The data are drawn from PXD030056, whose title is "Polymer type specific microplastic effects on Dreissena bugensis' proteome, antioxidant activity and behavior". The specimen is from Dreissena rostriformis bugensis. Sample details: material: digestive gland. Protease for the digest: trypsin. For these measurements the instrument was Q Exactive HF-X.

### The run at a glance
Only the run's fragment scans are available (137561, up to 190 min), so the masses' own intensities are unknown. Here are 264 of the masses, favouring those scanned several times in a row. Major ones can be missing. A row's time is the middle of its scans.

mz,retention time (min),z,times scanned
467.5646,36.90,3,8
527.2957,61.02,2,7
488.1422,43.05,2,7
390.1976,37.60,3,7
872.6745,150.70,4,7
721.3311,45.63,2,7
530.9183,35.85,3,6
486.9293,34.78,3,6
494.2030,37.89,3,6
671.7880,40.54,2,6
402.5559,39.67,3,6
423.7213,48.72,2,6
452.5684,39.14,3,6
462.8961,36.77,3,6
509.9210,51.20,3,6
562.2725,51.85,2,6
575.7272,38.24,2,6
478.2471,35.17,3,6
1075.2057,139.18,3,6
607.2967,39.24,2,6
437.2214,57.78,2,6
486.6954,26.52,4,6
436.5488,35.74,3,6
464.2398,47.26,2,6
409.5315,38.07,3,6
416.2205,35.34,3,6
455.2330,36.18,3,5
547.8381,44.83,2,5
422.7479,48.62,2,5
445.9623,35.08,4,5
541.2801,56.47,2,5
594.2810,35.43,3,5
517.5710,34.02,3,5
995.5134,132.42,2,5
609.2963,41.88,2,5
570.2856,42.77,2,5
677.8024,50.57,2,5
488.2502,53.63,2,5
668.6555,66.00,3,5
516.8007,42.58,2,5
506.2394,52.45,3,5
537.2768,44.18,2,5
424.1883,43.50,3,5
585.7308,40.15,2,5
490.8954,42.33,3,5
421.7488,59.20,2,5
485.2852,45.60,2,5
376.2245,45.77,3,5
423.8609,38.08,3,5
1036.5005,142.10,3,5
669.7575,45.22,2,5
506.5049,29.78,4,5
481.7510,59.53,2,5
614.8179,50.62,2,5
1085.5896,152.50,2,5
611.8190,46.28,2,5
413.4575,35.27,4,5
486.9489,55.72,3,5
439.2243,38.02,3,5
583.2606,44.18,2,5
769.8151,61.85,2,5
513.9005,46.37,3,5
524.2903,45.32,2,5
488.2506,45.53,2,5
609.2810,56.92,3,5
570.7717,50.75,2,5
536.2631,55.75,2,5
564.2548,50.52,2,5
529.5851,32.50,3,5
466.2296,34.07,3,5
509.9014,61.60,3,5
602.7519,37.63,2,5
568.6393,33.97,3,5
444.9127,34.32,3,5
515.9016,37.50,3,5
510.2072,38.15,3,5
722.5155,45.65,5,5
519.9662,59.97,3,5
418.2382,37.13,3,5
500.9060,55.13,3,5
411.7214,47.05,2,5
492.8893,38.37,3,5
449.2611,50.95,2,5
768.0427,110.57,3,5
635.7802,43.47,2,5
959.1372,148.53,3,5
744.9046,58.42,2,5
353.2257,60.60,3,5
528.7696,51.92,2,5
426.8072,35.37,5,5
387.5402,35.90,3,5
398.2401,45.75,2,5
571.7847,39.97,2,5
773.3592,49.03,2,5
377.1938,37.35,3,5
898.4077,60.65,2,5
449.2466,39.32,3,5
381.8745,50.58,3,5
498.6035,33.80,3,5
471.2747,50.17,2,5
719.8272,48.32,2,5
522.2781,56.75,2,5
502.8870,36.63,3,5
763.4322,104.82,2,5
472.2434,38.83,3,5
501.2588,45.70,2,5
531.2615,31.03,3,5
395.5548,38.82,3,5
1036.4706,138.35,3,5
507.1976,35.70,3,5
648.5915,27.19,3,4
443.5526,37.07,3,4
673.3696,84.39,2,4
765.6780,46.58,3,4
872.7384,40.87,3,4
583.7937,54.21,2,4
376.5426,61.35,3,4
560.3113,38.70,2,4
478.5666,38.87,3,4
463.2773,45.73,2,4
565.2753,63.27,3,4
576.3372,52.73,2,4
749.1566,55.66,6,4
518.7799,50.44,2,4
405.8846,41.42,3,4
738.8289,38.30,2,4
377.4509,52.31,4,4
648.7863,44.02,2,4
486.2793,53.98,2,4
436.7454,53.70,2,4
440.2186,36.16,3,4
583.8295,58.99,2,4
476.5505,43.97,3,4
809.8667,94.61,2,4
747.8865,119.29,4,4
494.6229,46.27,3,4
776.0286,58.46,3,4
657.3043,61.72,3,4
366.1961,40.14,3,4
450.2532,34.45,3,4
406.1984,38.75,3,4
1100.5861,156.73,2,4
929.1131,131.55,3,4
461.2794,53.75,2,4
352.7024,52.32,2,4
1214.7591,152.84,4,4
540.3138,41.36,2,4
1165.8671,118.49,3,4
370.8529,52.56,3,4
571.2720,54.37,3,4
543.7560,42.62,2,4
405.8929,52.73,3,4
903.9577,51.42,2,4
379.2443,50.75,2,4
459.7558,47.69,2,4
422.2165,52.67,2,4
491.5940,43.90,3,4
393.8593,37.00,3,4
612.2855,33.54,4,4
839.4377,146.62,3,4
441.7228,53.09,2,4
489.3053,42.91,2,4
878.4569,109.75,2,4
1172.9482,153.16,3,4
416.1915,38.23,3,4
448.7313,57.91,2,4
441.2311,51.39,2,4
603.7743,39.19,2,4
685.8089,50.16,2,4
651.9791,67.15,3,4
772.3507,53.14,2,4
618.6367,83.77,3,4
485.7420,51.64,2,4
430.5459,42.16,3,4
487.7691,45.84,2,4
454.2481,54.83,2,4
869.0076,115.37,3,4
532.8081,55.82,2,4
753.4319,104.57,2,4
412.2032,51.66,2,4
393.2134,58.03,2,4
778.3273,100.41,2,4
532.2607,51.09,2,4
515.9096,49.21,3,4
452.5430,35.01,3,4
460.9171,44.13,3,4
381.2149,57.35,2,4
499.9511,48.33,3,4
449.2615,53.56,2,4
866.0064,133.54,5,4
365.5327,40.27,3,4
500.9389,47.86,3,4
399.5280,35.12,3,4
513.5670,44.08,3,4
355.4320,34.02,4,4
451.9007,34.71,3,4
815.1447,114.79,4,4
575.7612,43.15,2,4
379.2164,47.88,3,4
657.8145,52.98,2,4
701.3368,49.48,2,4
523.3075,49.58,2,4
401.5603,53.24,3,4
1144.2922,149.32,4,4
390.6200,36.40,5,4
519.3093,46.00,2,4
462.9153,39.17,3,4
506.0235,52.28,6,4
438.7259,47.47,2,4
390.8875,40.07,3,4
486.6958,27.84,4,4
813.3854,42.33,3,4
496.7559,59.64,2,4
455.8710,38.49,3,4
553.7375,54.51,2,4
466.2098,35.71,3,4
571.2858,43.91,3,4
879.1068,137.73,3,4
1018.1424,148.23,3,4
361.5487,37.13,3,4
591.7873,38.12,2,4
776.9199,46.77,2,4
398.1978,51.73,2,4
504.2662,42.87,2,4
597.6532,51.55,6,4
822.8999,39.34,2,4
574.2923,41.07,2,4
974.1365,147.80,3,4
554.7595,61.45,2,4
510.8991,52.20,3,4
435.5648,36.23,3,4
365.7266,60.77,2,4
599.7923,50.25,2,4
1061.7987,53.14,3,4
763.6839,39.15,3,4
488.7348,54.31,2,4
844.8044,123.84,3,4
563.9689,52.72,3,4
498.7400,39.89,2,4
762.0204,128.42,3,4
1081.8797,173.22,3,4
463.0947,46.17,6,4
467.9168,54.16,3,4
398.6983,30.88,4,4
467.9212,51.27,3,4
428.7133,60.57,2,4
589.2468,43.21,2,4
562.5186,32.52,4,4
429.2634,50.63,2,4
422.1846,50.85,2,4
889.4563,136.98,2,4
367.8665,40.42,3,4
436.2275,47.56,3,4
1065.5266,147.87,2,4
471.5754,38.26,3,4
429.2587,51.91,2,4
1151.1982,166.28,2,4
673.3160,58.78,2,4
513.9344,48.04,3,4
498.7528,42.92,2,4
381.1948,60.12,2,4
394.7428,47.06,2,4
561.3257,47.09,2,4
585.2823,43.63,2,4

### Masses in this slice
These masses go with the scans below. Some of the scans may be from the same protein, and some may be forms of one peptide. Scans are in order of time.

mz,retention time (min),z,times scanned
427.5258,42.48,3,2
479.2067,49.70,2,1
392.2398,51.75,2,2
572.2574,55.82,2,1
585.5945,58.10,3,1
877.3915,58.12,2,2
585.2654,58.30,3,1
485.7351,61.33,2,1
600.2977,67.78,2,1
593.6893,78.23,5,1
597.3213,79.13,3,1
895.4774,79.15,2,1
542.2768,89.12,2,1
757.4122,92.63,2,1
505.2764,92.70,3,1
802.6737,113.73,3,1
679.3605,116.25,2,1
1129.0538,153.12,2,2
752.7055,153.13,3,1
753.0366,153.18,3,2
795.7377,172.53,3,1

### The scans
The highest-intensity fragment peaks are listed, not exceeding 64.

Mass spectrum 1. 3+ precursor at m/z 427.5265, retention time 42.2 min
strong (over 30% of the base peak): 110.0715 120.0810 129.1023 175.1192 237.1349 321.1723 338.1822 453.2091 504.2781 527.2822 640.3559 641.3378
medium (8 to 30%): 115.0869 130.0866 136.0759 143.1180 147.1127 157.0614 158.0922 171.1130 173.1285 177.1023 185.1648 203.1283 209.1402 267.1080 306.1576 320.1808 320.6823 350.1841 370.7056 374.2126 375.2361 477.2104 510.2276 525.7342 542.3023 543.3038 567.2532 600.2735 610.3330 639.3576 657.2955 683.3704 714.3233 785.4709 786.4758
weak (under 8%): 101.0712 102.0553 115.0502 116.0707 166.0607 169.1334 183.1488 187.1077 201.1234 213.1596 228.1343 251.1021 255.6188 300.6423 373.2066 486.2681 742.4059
Peaks accounted for: 175.1192 y1; 338.1822 y2; 600.2735 y4; 300.6423 y4(2+); 657.2955 y5; 714.3233 y6; 237.1349 b2; 453.2091 b4; 510.2276 b5; 255.6188 b5(2+); 567.2532 b6; 158.0922 y1-17; 306.1576 b3-18; 209.1402 a2; 102.0553 imm E; 110.0715 imm H; 120.0810 imm F; 136.0759 imm Y
Shortlist: {"HVSEGGGGFDYR": "secure"}
From: 1,4-alpha-glucan branching enzyme (DPMN_007684, A0A9D4MWM9, Dreissena polymorpha)

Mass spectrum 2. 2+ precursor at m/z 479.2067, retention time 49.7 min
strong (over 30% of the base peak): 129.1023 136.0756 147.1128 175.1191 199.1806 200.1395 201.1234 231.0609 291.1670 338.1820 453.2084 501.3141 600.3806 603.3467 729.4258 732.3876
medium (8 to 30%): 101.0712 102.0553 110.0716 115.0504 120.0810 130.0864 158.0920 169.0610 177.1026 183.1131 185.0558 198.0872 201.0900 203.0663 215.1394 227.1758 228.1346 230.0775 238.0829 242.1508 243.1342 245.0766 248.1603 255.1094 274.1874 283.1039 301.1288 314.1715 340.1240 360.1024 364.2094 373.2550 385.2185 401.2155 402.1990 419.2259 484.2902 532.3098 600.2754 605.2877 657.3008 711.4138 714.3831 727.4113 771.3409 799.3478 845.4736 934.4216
Compared with scan 1, this peptide measures about 323.16 Da lighter. The peaks in common include scan 1's y1, y2, y4 and y5.
Peaks accounted for: 175.1191 y1; 338.1820 y2; 453.2084 y3; 600.2754 y4; 657.3008 y5; 771.3409 y7; 158.0920 y1-17; 169.0610 b2-18; 283.1039 b4-18; 340.1240 b5-18; 102.0553 a1; 120.0810 imm F; 136.0756 imm Y
Shortlist: {"EGGGGFDYR": "secure"}
From: 1,4-alpha-glucan branching enzyme (DPMN_007684, A0A9D4MWM9, Dreissena polymorpha)

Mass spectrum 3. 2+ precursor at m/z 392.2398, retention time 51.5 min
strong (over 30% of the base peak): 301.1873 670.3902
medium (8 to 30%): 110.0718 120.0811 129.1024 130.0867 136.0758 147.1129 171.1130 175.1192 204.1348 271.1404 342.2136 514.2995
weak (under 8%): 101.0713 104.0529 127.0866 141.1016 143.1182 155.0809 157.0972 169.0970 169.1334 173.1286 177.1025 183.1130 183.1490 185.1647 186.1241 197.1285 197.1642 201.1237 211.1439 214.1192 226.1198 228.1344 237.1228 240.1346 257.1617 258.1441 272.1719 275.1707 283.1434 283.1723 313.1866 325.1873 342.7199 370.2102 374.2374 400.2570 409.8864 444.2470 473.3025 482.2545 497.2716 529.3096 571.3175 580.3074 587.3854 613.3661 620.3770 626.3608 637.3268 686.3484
Peaks accounted for: 147.1129 y1; 204.1348 y2; 301.1873 y3; 400.2570 y4; 514.2995 y5; 613.3661 y6; 670.3902 y7; 171.1130 b2; 129.1024 y1-18; 130.0867 y1-17; 186.1241 y2-18; 497.2716 y5-17; 143.1182 a2; 127.0866 int(PG-28); 155.0809 int(PG); 157.0972 int(GV); 169.1334 int(VP-28); 197.1285 int(VP); 214.1192 int(VN); 271.1404 int(GVN); 313.1866 int(VNV); 370.2102 int(GVNV)
Shortlist: {"IGVNVPGK": "secure"}
From: 1,4-alpha-glucan branching enzyme (DPMN_007684, A0A9D4MWM9, Dreissena polymorpha)

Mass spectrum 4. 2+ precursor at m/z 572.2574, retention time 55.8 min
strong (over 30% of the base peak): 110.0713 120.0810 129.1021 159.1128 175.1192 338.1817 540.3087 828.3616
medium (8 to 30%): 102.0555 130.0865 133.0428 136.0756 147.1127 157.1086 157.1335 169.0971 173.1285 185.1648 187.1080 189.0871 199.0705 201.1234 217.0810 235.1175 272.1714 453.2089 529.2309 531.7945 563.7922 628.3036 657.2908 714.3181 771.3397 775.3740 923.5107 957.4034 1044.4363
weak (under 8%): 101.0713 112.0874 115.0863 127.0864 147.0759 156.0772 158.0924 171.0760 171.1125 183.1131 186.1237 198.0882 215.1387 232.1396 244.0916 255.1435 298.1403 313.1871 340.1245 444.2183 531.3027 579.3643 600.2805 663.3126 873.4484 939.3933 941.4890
Relative to scan 1, this peptide measures about 137.06 Da lighter. Shared peaks include scan 1's y1, y2, y4 and y6.
Peaks accounted for: 175.1192 y1; 338.1817 y2; 453.2089 y3; 600.2805 y4; 714.3181 y6; 771.3397 y7; 828.3616 y8; 957.4034 y9; 1044.4363 y10; 187.1080 b2; 157.1086 y1-18; 158.0924 y1-17; 939.3933 y9-18; 169.0971 b2-18; 298.1403 b3-18; 159.1128 a2; 189.0871 int(SE-28); 199.0705 int(SE-18); 217.0810 int(SE); 244.0916 int(EGG); 102.0555 imm E; 112.0874 imm R-17; 120.0810 imm F; 136.0756 imm Y
Shortlist: {"VSEGGGGFDYR": "secure"}
From: 1,4-alpha-glucan branching enzyme (DPMN_007684, A0A9D4MWM9, Dreissena polymorpha)

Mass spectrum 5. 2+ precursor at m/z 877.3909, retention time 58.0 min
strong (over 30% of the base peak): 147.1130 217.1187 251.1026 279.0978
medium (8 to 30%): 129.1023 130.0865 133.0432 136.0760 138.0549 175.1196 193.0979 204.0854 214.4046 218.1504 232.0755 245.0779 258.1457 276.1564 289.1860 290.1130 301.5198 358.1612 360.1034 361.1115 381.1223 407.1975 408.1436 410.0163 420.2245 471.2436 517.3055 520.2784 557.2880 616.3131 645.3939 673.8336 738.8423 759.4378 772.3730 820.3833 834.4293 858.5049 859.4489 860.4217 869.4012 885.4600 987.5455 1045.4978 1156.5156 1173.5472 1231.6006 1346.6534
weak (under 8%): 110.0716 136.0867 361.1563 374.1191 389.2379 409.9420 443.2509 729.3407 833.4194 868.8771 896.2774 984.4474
Peaks accounted for: 147.1130 y1; 276.1564 y2; 389.2379 y3; 517.3055 y4; 645.3939 y5; 759.4378 y6; 858.5049 y7; 987.5455 y8; 1231.6006 y10; 616.3131 y10(2+); 1346.6534 y11; 673.8336 y11(2+); 279.0978 b2; 408.1436 b3; 896.2774 b7; 129.1023 y1-18; 130.0865 y1-17; 258.1457 y2-18; 729.3407 y12-18(2+); 251.1026 a2; 868.8771 prec-17(2+); 245.0779 int(ED); 358.1612 int(EEV); 360.1034 int(EDD); 374.1191 int(DEE); 136.0760 imm Y
Shortlist: {"DYEDDEEVNKQLEK": "secure"}
From: Trafficking protein particle complex subunit (DPMN_053925, A0A9D4CNR9, Dreissena polymorpha)

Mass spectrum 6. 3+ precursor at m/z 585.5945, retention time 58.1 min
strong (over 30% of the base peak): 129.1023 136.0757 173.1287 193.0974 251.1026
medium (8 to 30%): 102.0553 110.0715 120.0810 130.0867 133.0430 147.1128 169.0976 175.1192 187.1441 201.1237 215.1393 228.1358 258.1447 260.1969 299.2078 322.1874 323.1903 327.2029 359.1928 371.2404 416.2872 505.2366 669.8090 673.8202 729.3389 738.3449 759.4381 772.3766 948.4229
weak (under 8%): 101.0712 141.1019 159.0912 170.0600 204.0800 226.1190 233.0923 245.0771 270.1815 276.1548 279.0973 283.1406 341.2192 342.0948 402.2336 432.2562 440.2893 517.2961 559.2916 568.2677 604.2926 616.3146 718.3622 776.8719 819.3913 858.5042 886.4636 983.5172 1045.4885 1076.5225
Peaks accounted for: 147.1128 y1; 276.1548 y2; 517.2961 y4; 759.4381 y6; 858.5042 y7; 616.3146 y10(2+); 673.8202 y11(2+); 738.3449 y12(2+); 279.0973 b2; 129.1023 y1-18; 130.0867 y1-17; 258.1447 y2-18; 729.3389 y12-18(2+); 251.1026 a2; 101.0712 imm Q; 102.0553 imm E; 136.0757 imm Y
Shortlist: {"DYEDDEEVNKQLEK picked at isotope +1": "secure"}
From: Trafficking protein particle complex subunit (DPMN_053925, A0A9D4CNR9, Dreissena polymorpha)

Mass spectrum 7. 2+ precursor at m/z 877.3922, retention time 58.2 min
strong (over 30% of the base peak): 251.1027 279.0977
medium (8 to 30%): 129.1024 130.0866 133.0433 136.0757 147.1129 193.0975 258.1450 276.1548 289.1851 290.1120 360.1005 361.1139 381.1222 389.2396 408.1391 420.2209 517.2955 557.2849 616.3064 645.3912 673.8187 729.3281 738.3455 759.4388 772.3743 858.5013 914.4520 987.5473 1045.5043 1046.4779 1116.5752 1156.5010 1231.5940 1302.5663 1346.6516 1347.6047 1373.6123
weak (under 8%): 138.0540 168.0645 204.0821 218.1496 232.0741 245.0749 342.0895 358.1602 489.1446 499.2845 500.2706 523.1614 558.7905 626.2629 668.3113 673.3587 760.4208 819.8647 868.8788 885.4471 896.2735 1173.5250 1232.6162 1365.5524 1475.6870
The same precursor as scan 5 and at about the same time. The peaks in common include that scan's y5, y6, y7, y8, y10, y10(2+), y11 and y11(2+).
Peaks accounted for: 147.1129 y1; 276.1548 y2; 389.2396 y3; 517.2955 y4; 645.3912 y5; 759.4388 y6; 858.5013 y7; 987.5473 y8; 1116.5752 y9; 558.7905 y9(2+); 1231.5940 y10; 616.3064 y10(2+); 1346.6516 y11; 673.8187 y11(2+); 1475.6870 y12; 738.3455 y12(2+); 819.8647 y13(2+); 279.0977 b2; 408.1391 b3; 523.1614 b4; 896.2735 b7; 1365.5524 b11; 129.1024 y1-18; 130.0866 y1-17; 258.1450 y2-18; 499.2845 y4-18; 500.2706 y4-17; 729.3281 y12-18(2+); 251.1027 a2; 868.8788 prec-17(2+); 245.0749 int(ED); 342.0895 int(EDD-18); 358.1602 int(EEV); 360.1005 int(EDD); 489.1446 int(EDDE); 136.0757 imm Y
Shortlist: {"DYEDDEEVNKQLEK": "secure"}
From: Trafficking protein particle complex subunit (DPMN_053925, A0A9D4CNR9, Dreissena polymorpha)

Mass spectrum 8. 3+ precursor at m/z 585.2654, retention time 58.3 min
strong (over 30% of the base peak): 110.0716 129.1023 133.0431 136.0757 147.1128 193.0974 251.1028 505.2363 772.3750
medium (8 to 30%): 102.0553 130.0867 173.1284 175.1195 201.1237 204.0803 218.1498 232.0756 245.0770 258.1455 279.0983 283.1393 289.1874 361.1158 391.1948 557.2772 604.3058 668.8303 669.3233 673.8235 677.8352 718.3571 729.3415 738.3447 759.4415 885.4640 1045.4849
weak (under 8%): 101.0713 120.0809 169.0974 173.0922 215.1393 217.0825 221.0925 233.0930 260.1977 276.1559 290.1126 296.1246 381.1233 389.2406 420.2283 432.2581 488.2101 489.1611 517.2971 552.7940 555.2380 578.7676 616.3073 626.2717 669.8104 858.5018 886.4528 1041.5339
Same neutral mass as scan 7, in a different charge state and at about the same time. The peaks in common include that scan's y2, y3, y4, y6, y7, y10(2+), y11(2+) and y12(2+).
Peaks accounted for: 147.1128 y1; 276.1559 y2; 389.2406 y3; 517.2971 y4; 759.4415 y6; 858.5018 y7; 616.3073 y10(2+); 673.8235 y11(2+); 738.3447 y12(2+); 279.0983 b2; 129.1023 y1-18; 130.0867 y1-17; 258.1455 y2-18; 729.3415 y12-18(2+); 251.1028 a2; 101.0713 imm Q; 102.0553 imm E; 136.0757 imm Y
Shortlist: {"DYEDDEEVNKQLEK": "secure"}
From: Trafficking protein particle complex subunit (DPMN_053925, A0A9D4CNR9, Dreissena polymorpha)

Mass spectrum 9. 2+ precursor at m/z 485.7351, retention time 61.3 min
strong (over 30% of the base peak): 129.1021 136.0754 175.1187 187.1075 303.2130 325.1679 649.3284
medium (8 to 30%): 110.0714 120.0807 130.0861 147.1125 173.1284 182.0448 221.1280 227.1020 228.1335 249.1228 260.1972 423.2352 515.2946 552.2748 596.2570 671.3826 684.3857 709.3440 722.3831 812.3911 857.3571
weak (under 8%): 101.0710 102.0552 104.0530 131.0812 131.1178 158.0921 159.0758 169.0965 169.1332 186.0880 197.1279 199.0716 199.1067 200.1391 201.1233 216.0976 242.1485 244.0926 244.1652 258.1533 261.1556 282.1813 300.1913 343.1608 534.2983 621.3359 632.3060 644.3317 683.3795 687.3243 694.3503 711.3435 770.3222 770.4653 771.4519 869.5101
Peaks accounted for: 175.1187 y1; 423.2352 y3; 552.2748 y4; 649.3284 y5; 325.1679 y5(2+); 812.3911 y6; 159.0758 b2; 158.0921 y1-17; 258.1533 y2-18; 632.3060 y5-17; 131.0812 a2; 102.0552 imm E; 120.0807 imm F; 136.0754 imm Y
Shortlist: {"ASYPEFTR": "secure"}
From: 1,4-alpha-glucan branching enzyme (DPMN_007684, A0A9D4MWM9, Dreissena polymorpha)

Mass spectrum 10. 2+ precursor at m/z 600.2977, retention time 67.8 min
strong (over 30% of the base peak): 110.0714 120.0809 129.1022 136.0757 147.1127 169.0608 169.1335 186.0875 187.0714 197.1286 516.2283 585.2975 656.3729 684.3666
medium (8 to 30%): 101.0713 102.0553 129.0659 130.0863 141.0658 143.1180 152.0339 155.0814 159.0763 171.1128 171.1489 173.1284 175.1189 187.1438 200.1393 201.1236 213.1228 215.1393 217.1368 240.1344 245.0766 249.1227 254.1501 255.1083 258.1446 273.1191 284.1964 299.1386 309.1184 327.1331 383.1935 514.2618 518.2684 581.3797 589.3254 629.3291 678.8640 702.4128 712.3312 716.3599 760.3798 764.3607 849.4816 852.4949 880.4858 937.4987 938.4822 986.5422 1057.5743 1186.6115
Peaks accounted for: 516.2283 y5; 514.2618 b4; 585.2975 b5; 684.3666 b6; 880.4858 b8; 937.4987 b9; 245.0766 y2-18; 656.3729 a6; 852.4949 a8; 102.0553 imm E
Shortlist: {"RLEDAVPVGED": "secure"}
From: Trafficking protein particle complex subunit (DPMN_053925, A0A9D4CNR9, Dreissena polymorpha)
Further peaks fit a co-eluting peptide: GQSAVVAEAHFLENAKK (3+, m/z 600.32): 147.1127 y1; 186.0875 b2; 273.1191 b3; 589.3254 y5; 702.4128 y6; 849.4816 y7; 986.5422 y8; 1057.5743 y9; 1186.6115 y10

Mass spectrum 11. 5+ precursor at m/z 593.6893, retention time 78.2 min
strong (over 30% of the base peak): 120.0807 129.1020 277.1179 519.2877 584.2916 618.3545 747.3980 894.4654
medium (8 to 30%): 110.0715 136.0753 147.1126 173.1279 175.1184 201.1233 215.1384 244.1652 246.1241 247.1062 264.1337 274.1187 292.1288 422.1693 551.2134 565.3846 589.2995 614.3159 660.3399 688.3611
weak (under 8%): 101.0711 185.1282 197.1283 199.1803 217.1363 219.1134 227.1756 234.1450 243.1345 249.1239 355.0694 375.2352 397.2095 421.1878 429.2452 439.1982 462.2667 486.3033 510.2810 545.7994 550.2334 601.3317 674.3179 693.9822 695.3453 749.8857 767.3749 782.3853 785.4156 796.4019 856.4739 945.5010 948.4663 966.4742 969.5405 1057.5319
Peaks accounted for: nothing assigned
Shortlist: no reliable match

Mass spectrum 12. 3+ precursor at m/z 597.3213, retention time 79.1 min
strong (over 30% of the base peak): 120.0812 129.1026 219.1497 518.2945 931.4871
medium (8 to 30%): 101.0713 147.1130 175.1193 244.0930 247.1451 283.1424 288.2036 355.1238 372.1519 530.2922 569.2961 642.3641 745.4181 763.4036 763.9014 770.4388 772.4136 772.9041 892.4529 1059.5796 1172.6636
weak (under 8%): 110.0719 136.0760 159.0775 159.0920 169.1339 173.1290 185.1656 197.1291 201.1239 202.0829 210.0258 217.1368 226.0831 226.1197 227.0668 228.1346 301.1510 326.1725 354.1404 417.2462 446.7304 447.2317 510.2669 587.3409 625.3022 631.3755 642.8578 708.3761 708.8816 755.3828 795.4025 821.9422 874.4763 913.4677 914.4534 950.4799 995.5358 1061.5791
Peaks accounted for: 175.1193 y1; 288.2036 y2; 417.2462 y3; 518.2945 y4; 631.3755 y5; 745.4181 y6; 931.4871 y8; 1059.5796 y9; 530.2922 y9(2+); 1172.6636 y10; 708.3761 y12(2+); 772.4136 y13(2+); 821.9422 y14(2+); 247.1451 b2; 913.4677 y8-18; 914.4534 y8-17; 763.4036 y13-18(2+); 763.9014 y13-17(2+); 219.1497 a2; 228.1346 int(VQ); 244.0930 int(QD); 372.1519 int(QDQ); 101.0713 imm Q; 120.0812 imm F; 708.8816 y12(2+) M+1
Shortlist: {"FVQDQLKGENITELR": "secure"}
From: Trafficking protein particle complex subunit (DPMN_053925, A0A9D4CNR9, Dreissena polymorpha)

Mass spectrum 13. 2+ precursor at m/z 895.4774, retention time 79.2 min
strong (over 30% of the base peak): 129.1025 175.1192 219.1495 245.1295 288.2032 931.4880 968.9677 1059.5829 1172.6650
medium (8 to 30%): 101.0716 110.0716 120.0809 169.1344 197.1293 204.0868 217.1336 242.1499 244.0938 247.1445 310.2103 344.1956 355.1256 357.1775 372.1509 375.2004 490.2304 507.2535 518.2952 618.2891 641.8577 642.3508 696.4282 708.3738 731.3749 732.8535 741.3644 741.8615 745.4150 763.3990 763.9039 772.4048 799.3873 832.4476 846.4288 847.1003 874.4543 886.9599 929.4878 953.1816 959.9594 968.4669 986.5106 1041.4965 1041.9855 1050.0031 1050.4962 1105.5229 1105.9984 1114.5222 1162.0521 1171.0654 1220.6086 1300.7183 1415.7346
Same neutral mass as scan 12, at another charge and at about the same time. The peaks in common include scan 12's y2, y4, y6, y8, y9, y10, y12(2+) and y13(2+).
Peaks accounted for: 175.1192 y1; 288.2032 y2; 518.2952 y4; 745.4150 y6; 874.4543 y7; 931.4880 y8; 1059.5829 y9; 1172.6650 y10; 1300.7183 y11; 1415.7346 y12; 708.3738 y12(2+); 772.4048 y13(2+); 247.1445 b2; 375.2004 b3; 490.2304 b4; 618.2891 b5; 731.3749 b6; 641.8577 y11-18(2+); 642.3508 y11-17(2+); 763.3990 y13-18(2+); 763.9039 y13-17(2+); 219.1495 a2; 886.9599 prec-17(2+); 242.1499 int(QL); 244.0938 int(QD); 357.1775 int(DQL); 372.1509 int(QDQ); 101.0716 imm Q; 120.0809 imm F
Shortlist: {"FVQDQLKGENITELR": "secure"}
From: Trafficking protein particle complex subunit (DPMN_053925, A0A9D4CNR9, Dreissena polymorpha)

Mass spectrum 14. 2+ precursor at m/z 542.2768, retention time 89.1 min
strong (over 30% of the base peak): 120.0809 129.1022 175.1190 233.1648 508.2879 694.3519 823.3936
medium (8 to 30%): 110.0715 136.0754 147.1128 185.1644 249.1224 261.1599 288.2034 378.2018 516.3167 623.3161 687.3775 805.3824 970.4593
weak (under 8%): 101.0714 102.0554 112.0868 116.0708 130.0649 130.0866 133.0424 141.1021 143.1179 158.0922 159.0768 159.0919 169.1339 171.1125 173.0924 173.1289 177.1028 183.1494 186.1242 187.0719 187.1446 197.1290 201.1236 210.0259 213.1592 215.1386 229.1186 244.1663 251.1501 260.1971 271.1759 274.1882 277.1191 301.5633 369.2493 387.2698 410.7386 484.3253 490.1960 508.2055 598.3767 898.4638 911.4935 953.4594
Peaks accounted for: 175.1190 y1; 288.2034 y2; 508.2879 y4; 623.3161 y5; 694.3519 y6; 823.3936 y7; 970.4593 y8; 261.1599 b2; 158.0922 y1-17; 271.1759 y2-17; 805.3824 y7-18; 233.1648 a2; 159.0768 int(AD-28); 187.0719 int(AD); 249.1224 int(FE-28); 277.1191 int(FE); 102.0554 imm E; 112.0868 imm R-17; 120.0809 imm F; 136.0754 imm Y
Shortlist: {"LFEADGYLR": "secure"}
From: 1,4-alpha-glucan branching enzyme (DPMN_007684, A0A9D4MWM9, Dreissena polymorpha)

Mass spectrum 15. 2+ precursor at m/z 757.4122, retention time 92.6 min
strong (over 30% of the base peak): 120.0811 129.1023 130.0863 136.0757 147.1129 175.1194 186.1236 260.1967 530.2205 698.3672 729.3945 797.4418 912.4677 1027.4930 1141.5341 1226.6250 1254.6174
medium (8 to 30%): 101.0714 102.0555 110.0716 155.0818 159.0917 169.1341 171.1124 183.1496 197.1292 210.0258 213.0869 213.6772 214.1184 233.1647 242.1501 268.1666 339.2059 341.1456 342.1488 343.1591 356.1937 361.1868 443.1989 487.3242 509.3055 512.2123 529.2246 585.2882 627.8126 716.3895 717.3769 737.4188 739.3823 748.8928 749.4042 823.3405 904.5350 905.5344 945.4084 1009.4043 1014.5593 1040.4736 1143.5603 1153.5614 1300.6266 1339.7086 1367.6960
Peaks accounted for: 147.1129 y1; 260.1967 y2; 487.3242 y4; 717.3769 y6; 585.2882 b4; 698.3672 b5; 797.4418 b6; 912.4677 b7; 1027.4930 b8; 1141.5341 b9; 1254.6174 b10; 627.8126 b10(2+); 1367.6960 b11; 129.1023 y1-18; 130.0863 y1-17; 1339.7086 y11-18; 1226.6250 a10; 748.8928 prec-17(2+); 343.1591 int(DNL); 101.0714 imm Q; 159.0917 imm W
Shortlist: {"RQWNLVDDNLLK": "secure"}
From: 1,4-alpha-glucan branching enzyme (DPMN_007684, A0A9D4MWM9, Dreissena polymorpha)

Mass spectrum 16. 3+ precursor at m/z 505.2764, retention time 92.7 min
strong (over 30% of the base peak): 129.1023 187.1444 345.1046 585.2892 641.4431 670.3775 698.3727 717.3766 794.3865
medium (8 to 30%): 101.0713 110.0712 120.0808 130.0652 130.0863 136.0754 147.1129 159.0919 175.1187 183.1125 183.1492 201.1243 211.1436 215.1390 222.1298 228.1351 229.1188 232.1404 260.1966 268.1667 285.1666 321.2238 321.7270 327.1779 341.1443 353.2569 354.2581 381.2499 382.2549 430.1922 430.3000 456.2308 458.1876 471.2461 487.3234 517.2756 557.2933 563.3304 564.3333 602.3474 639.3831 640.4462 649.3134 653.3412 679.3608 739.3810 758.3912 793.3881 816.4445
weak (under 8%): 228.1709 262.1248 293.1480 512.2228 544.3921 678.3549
Same neutral mass as scan 15, at another charge and at about the same time. Shared peaks include that scan's b4, b5, y1, y2, y4 and y6.
Peaks accounted for: 147.1129 y1; 260.1966 y2; 187.1444 y3(2+); 487.3234 y4; 602.3474 y5; 717.3766 y6; 816.4445 y7; 679.3608 y11(2+); 285.1666 b2; 471.2461 b3; 585.2892 b4; 293.1480 b4(2+); 698.3727 b5; 129.1023 y1-18; 130.0863 y1-17; 557.2933 a4; 670.3775 a5; 345.1046 int(DDN); 458.1876 int(DDNL); 101.0713 imm Q; 159.0919 imm W
Shortlist: {"RQWNLVDDNLLK": "secure"}
From: 1,4-alpha-glucan branching enzyme (DPMN_007684, A0A9D4MWM9, Dreissena polymorpha)

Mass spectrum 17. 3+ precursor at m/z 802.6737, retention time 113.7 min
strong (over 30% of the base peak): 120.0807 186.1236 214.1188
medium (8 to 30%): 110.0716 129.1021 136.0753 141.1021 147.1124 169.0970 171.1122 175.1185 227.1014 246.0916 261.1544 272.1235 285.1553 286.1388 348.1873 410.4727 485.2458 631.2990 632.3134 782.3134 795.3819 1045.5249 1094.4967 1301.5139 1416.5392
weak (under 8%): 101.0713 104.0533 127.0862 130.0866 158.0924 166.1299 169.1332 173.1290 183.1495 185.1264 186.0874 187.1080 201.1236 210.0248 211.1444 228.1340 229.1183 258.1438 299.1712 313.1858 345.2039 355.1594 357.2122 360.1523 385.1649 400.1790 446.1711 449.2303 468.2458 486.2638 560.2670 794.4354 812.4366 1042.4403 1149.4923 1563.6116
Peaks accounted for: 147.1124 y1; 261.1544 y3; 348.1873 y4; 485.2458 y5; 632.3134 y6; 795.3819 y7; 1042.4403 y9; 1301.5139 y12; 1416.5392 y13; 1563.6116 y14; 782.3134 y14(2+); 214.1188 b2; 313.1858 b3; 129.1021 y1-18; 130.0866 y1-17; 187.1080 y2-17; 186.1236 a2; 171.1122 int(GL); 228.1340 int(LN); 246.0916 int(NM); 272.1235 int(VDG); 285.1553 int(GLN); 286.1388 int(DGL); 400.1790 int(DGLN); 104.0533 imm M; 110.0716 imm H; 120.0807 imm F; 136.0753 imm Y
Shortlist: {"NVVDGLNMFDGSDSC(+57.02)YFHSGGK": "secure"}
From: 1,4-alpha-glucan branching enzyme (DPMN_007684, A0A9D4MWM9, Dreissena polymorpha)

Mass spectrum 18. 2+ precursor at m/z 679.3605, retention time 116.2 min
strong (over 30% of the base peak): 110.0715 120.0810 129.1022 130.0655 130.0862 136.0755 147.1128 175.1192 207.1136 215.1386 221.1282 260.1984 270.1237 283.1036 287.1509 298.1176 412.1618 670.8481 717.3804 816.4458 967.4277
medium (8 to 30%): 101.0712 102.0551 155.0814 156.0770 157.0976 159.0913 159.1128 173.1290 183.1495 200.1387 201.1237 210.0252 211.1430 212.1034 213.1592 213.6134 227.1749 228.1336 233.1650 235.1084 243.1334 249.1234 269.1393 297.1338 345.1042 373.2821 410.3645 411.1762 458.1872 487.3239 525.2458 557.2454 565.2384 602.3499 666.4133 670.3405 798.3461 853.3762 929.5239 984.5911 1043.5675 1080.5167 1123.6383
Relative to scan 16, this peptide measures about 156.10 Da lighter. Shared peaks include scan 16's y1, y2, y4, y5, y6 and y7.
Peaks accounted for: 147.1128 y1; 260.1984 y2; 373.2821 y3; 487.3239 y4; 602.3499 y5; 717.3804 y6; 816.4458 y7; 929.5239 y8; 1043.5675 y9; 129.1022 y1-18; 130.0862 y1-17; 297.1338 b2-18; 298.1176 b2-17; 411.1762 b3-18; 412.1618 b3-17; 525.2458 b4-17; 853.3762 b7-18; 967.4277 b8-18; 1080.5167 b9-18; 101.0712 a1; 287.1509 a2; 670.3405 prec-18(2+); 670.8481 prec-17(2+); 200.1387 int(NL-28); 213.1592 int(LV); 227.1749 int(LL); 228.1336 int(NL); 345.1042 int(DDN); 458.1872 int(DDNL); 159.0913 imm W
Shortlist: {"QWNLVDDNLLK": "secure"}
From: 1,4-alpha-glucan branching enzyme (DPMN_007684, A0A9D4MWM9, Dreissena polymorpha)

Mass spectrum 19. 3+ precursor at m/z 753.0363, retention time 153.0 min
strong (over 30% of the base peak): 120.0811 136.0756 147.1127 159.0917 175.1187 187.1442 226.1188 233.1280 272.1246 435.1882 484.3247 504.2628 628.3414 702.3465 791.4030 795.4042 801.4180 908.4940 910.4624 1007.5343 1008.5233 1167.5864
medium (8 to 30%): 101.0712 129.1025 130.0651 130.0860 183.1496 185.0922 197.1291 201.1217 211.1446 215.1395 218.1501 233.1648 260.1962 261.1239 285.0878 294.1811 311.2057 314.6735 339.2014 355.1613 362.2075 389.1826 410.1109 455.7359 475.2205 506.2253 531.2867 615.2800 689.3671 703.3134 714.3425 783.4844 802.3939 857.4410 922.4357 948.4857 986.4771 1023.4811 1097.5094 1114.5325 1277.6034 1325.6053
Peaks accounted for: 147.1127 y1; 294.1811 y2; 910.4624 y7; 455.7359 y7(2+); 1007.5343 y8; 504.2628 y8(2+); 197.1291 b2; 702.3465 b6; 801.4180 b7; 948.4857 b8; 129.1025 y1-18; 130.0860 y1-17; 795.4042 y6-18; 355.1613 int(PEQ); 475.2205 int(PVYD); 506.2253 int(VYDQ); 615.2800 int(PPEQY); 714.3425 int(PPEQYV); 101.0712 imm Q; 120.0811 imm F; 136.0756 imm Y; 159.0917 imm W
Shortlist: {"VPVYDQVFWDPPEQYVFK picked at isotope +1": "probable"}
From: 1,4-alpha-glucan branching enzyme (DPMN_007684, A0A9D4MWM9, Dreissena polymorpha)

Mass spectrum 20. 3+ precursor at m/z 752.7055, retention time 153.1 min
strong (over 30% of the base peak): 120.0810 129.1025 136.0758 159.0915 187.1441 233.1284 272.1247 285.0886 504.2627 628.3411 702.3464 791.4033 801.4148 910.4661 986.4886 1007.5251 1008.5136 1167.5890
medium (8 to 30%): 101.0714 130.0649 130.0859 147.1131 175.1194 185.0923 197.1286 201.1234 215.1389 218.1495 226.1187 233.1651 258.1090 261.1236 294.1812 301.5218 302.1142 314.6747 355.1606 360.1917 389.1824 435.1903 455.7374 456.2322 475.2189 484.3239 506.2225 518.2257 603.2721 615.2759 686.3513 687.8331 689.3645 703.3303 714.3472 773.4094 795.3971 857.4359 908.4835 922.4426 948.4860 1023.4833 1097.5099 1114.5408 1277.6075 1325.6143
Peaks accounted for: 147.1131 y1; 294.1812 y2; 910.4661 y7; 455.7374 y7(2+); 1007.5251 y8; 504.2627 y8(2+); 197.1286 b2; 702.3464 b6; 801.4148 b7; 948.4860 b8; 129.1025 y1-18; 130.0859 y1-17; 795.3971 y6-18; 355.1606 int(PEQ); 360.1917 int(PVY); 475.2189 int(PVYD); 506.2225 int(VYDQ); 518.2257 int(PEQY); 615.2759 int(PPEQY); 714.3472 int(PPEQYV); 101.0714 imm Q; 120.0810 imm F; 136.0758 imm Y; 159.0915 imm W
Shortlist: {"VPVYDQVFWDPPEQYVFK": "probable"}
From: 1,4-alpha-glucan branching enzyme (DPMN_007684, A0A9D4MWM9, Dreissena polymorpha)

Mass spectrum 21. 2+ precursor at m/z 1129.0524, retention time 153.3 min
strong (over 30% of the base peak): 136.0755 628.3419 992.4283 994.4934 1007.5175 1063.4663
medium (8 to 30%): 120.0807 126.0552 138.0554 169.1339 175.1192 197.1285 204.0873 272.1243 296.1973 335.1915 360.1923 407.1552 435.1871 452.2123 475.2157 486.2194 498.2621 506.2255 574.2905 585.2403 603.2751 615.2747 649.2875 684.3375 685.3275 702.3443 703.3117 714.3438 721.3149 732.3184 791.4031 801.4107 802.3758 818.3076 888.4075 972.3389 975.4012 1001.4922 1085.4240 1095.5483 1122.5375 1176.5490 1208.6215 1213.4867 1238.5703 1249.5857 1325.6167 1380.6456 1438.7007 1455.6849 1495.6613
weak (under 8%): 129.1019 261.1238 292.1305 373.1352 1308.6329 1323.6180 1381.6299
Peaks accounted for: 1007.5175 y8; 1122.5375 y9; 1308.6329 y10; 1455.6849 y11; 197.1285 b2; 296.1973 b3; 574.2905 b5; 702.3443 b6; 801.4107 b7; 1249.5857 b10; 129.1019 y1-18; 684.3375 b6-18; 685.3275 b6-17; 169.1339 a2; 360.1923 int(PVY); 407.1552 int(YDQ); 452.2123 int(PPEQ); 475.2157 int(PVYD); 506.2255 int(VYDQ); 603.2751 int(PVYDQ); 615.2747 int(PPEQY); 714.3438 int(PPEQYV); 120.0807 imm F; 136.0755 imm Y
Shortlist: {"VPVYDQVFWDPPEQYVFK picked at isotope +1": "probable"}
From: 1,4-alpha-glucan branching enzyme (DPMN_007684, A0A9D4MWM9, Dreissena polymorpha)

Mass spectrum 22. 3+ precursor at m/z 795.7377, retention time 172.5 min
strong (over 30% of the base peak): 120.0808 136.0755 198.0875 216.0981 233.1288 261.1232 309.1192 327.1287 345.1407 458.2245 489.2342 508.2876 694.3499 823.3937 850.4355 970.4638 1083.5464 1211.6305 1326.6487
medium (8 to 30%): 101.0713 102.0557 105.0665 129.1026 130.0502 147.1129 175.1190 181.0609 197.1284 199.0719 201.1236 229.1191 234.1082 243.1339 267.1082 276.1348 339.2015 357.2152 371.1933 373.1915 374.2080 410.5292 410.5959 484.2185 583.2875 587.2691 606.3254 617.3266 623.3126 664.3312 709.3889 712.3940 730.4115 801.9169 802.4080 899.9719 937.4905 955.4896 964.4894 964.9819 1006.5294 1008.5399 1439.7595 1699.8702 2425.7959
Relative to scan 14, the neutral mass is about 1301.65 Da heavier. Shared peaks include scan 14's y1, y4, y5, y6, y7 and y8.
Peaks accounted for: 175.1190 y1; 508.2876 y4; 623.3126 y5; 694.3499 y6; 823.3937 y7; 970.4638 y8; 1083.5464 y9; 1211.6305 y10; 606.3254 y10(2+); 1439.7595 y12; 801.9169 y13(2+); 1699.8702 y14; 850.4355 y14(2+); 899.9719 y15(2+); 964.4894 y16(2+); 130.0502 b1; 345.1407 b3; 458.2245 b4; 587.2691 b5; 955.4896 y16-18(2+); 199.0719 b2-18; 327.1287 b3-18; 102.0557 a1; 197.1284 int(VP); 198.0875 int(SQ-18); 201.1236 int(EV-28); 216.0981 int(SQ); 229.1191 int(EV); 233.1288 int(PY-28); 243.1339 int(IE); 261.1232 int(PY); 357.2152 int(IDK); 371.1933 int(QIE); 374.2080 int(PYI); 489.2342 int(EVPY); 617.3266 int(PYIDK); 730.4115 int(PYIDKL); 101.0713 imm Q; 120.0808 imm F; 136.0755 imm Y
Shortlist: {"(+42.01)-SSQIEVPYIDKLFEADGYLR": "secure"}
From: 1,4-alpha-glucan branching enzyme (DPMN_007684, A0A9D4MWM9, Dreissena polymorpha)

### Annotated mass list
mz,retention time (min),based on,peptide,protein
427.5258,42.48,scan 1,HVSEGGGGFDYR,"1,4-alpha-glucan branching enzyme (A0A9D4MWM9)"
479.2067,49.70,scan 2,EGGGGFDYR,"1,4-alpha-glucan branching enzyme (A0A9D4MWM9)"
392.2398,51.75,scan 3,IGVNVPGK,"1,4-alpha-glucan branching enzyme (A0A9D4MWM9)"
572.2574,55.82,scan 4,VSEGGGGFDYR,"1,4-alpha-glucan branching enzyme (A0A9D4MWM9)"
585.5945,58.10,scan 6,DYEDDEEVNKQLEK picked at isotope +1,Trafficking protein particle complex subunit (A0A9D4CNR9)
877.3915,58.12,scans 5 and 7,DYEDDEEVNKQLEK,Trafficking protein particle complex subunit (A0A9D4CNR9)
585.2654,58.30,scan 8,DYEDDEEVNKQLEK,Trafficking protein particle complex subunit (A0A9D4CNR9)
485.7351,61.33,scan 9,ASYPEFTR,"1,4-alpha-glucan branching enzyme (A0A9D4MWM9)"
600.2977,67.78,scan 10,RLEDAVPVGED,Trafficking protein particle complex subunit (A0A9D4CNR9)
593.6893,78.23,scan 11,unknown,-
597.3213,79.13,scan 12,FVQDQLKGENITELR,Trafficking protein particle complex subunit (A0A9D4CNR9)
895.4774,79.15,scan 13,FVQDQLKGENITELR,Trafficking protein particle complex subunit (A0A9D4CNR9)
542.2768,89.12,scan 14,LFEADGYLR,"1,4-alpha-glucan branching enzyme (A0A9D4MWM9)"
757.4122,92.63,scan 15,RQWNLVDDNLLK,"1,4-alpha-glucan branching enzyme (A0A9D4MWM9)"
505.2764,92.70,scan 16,RQWNLVDDNLLK,"1,4-alpha-glucan branching enzyme (A0A9D4MWM9)"
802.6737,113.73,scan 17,NVVDGLNMFDGSDSC(+57.02)YFHSGGK,"1,4-alpha-glucan branching enzyme (A0A9D4MWM9)"
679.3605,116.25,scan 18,QWNLVDDNLLK,"1,4-alpha-glucan branching enzyme (A0A9D4MWM9)"
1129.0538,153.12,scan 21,VPVYDQVFWDPPEQYVFK picked at isotope +1,"1,4-alpha-glucan branching enzyme (A0A9D4MWM9)"
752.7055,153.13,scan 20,VPVYDQVFWDPPEQYVFK,"1,4-alpha-glucan branching enzyme (A0A9D4MWM9)"
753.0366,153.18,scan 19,VPVYDQVFWDPPEQYVFK picked at isotope +1,"1,4-alpha-glucan branching enzyme (A0A9D4MWM9)"
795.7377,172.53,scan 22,(+42.01)-SSQIEVPYIDKLFEADGYLR,"1,4-alpha-glucan branching enzyme (A0A9D4MWM9)"

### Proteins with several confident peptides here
- Scans 1, 2, 3, 4, 9, 14, 15, 16, 17, 18, 19, 20, 21 and 22: 11 peptides of 1,4-alpha-glucan branching enzyme (DPMN_007684, A0A9D4MWM9, Dreissena polymorpha). These scans cover residues 2-21, 152-169, 196-203, 277-298, 406-417, 548-559 and 623-630 of its 688 residues.
- Scans 5, 6, 7, 8, 10, 12 and 13: 3 peptides of Trafficking protein particle complex subunit (DPMN_053925, A0A9D4CNR9, Dreissena polymorpha). These scans cover residues 33-46, 150-164 and 170-180 of its 180 residues.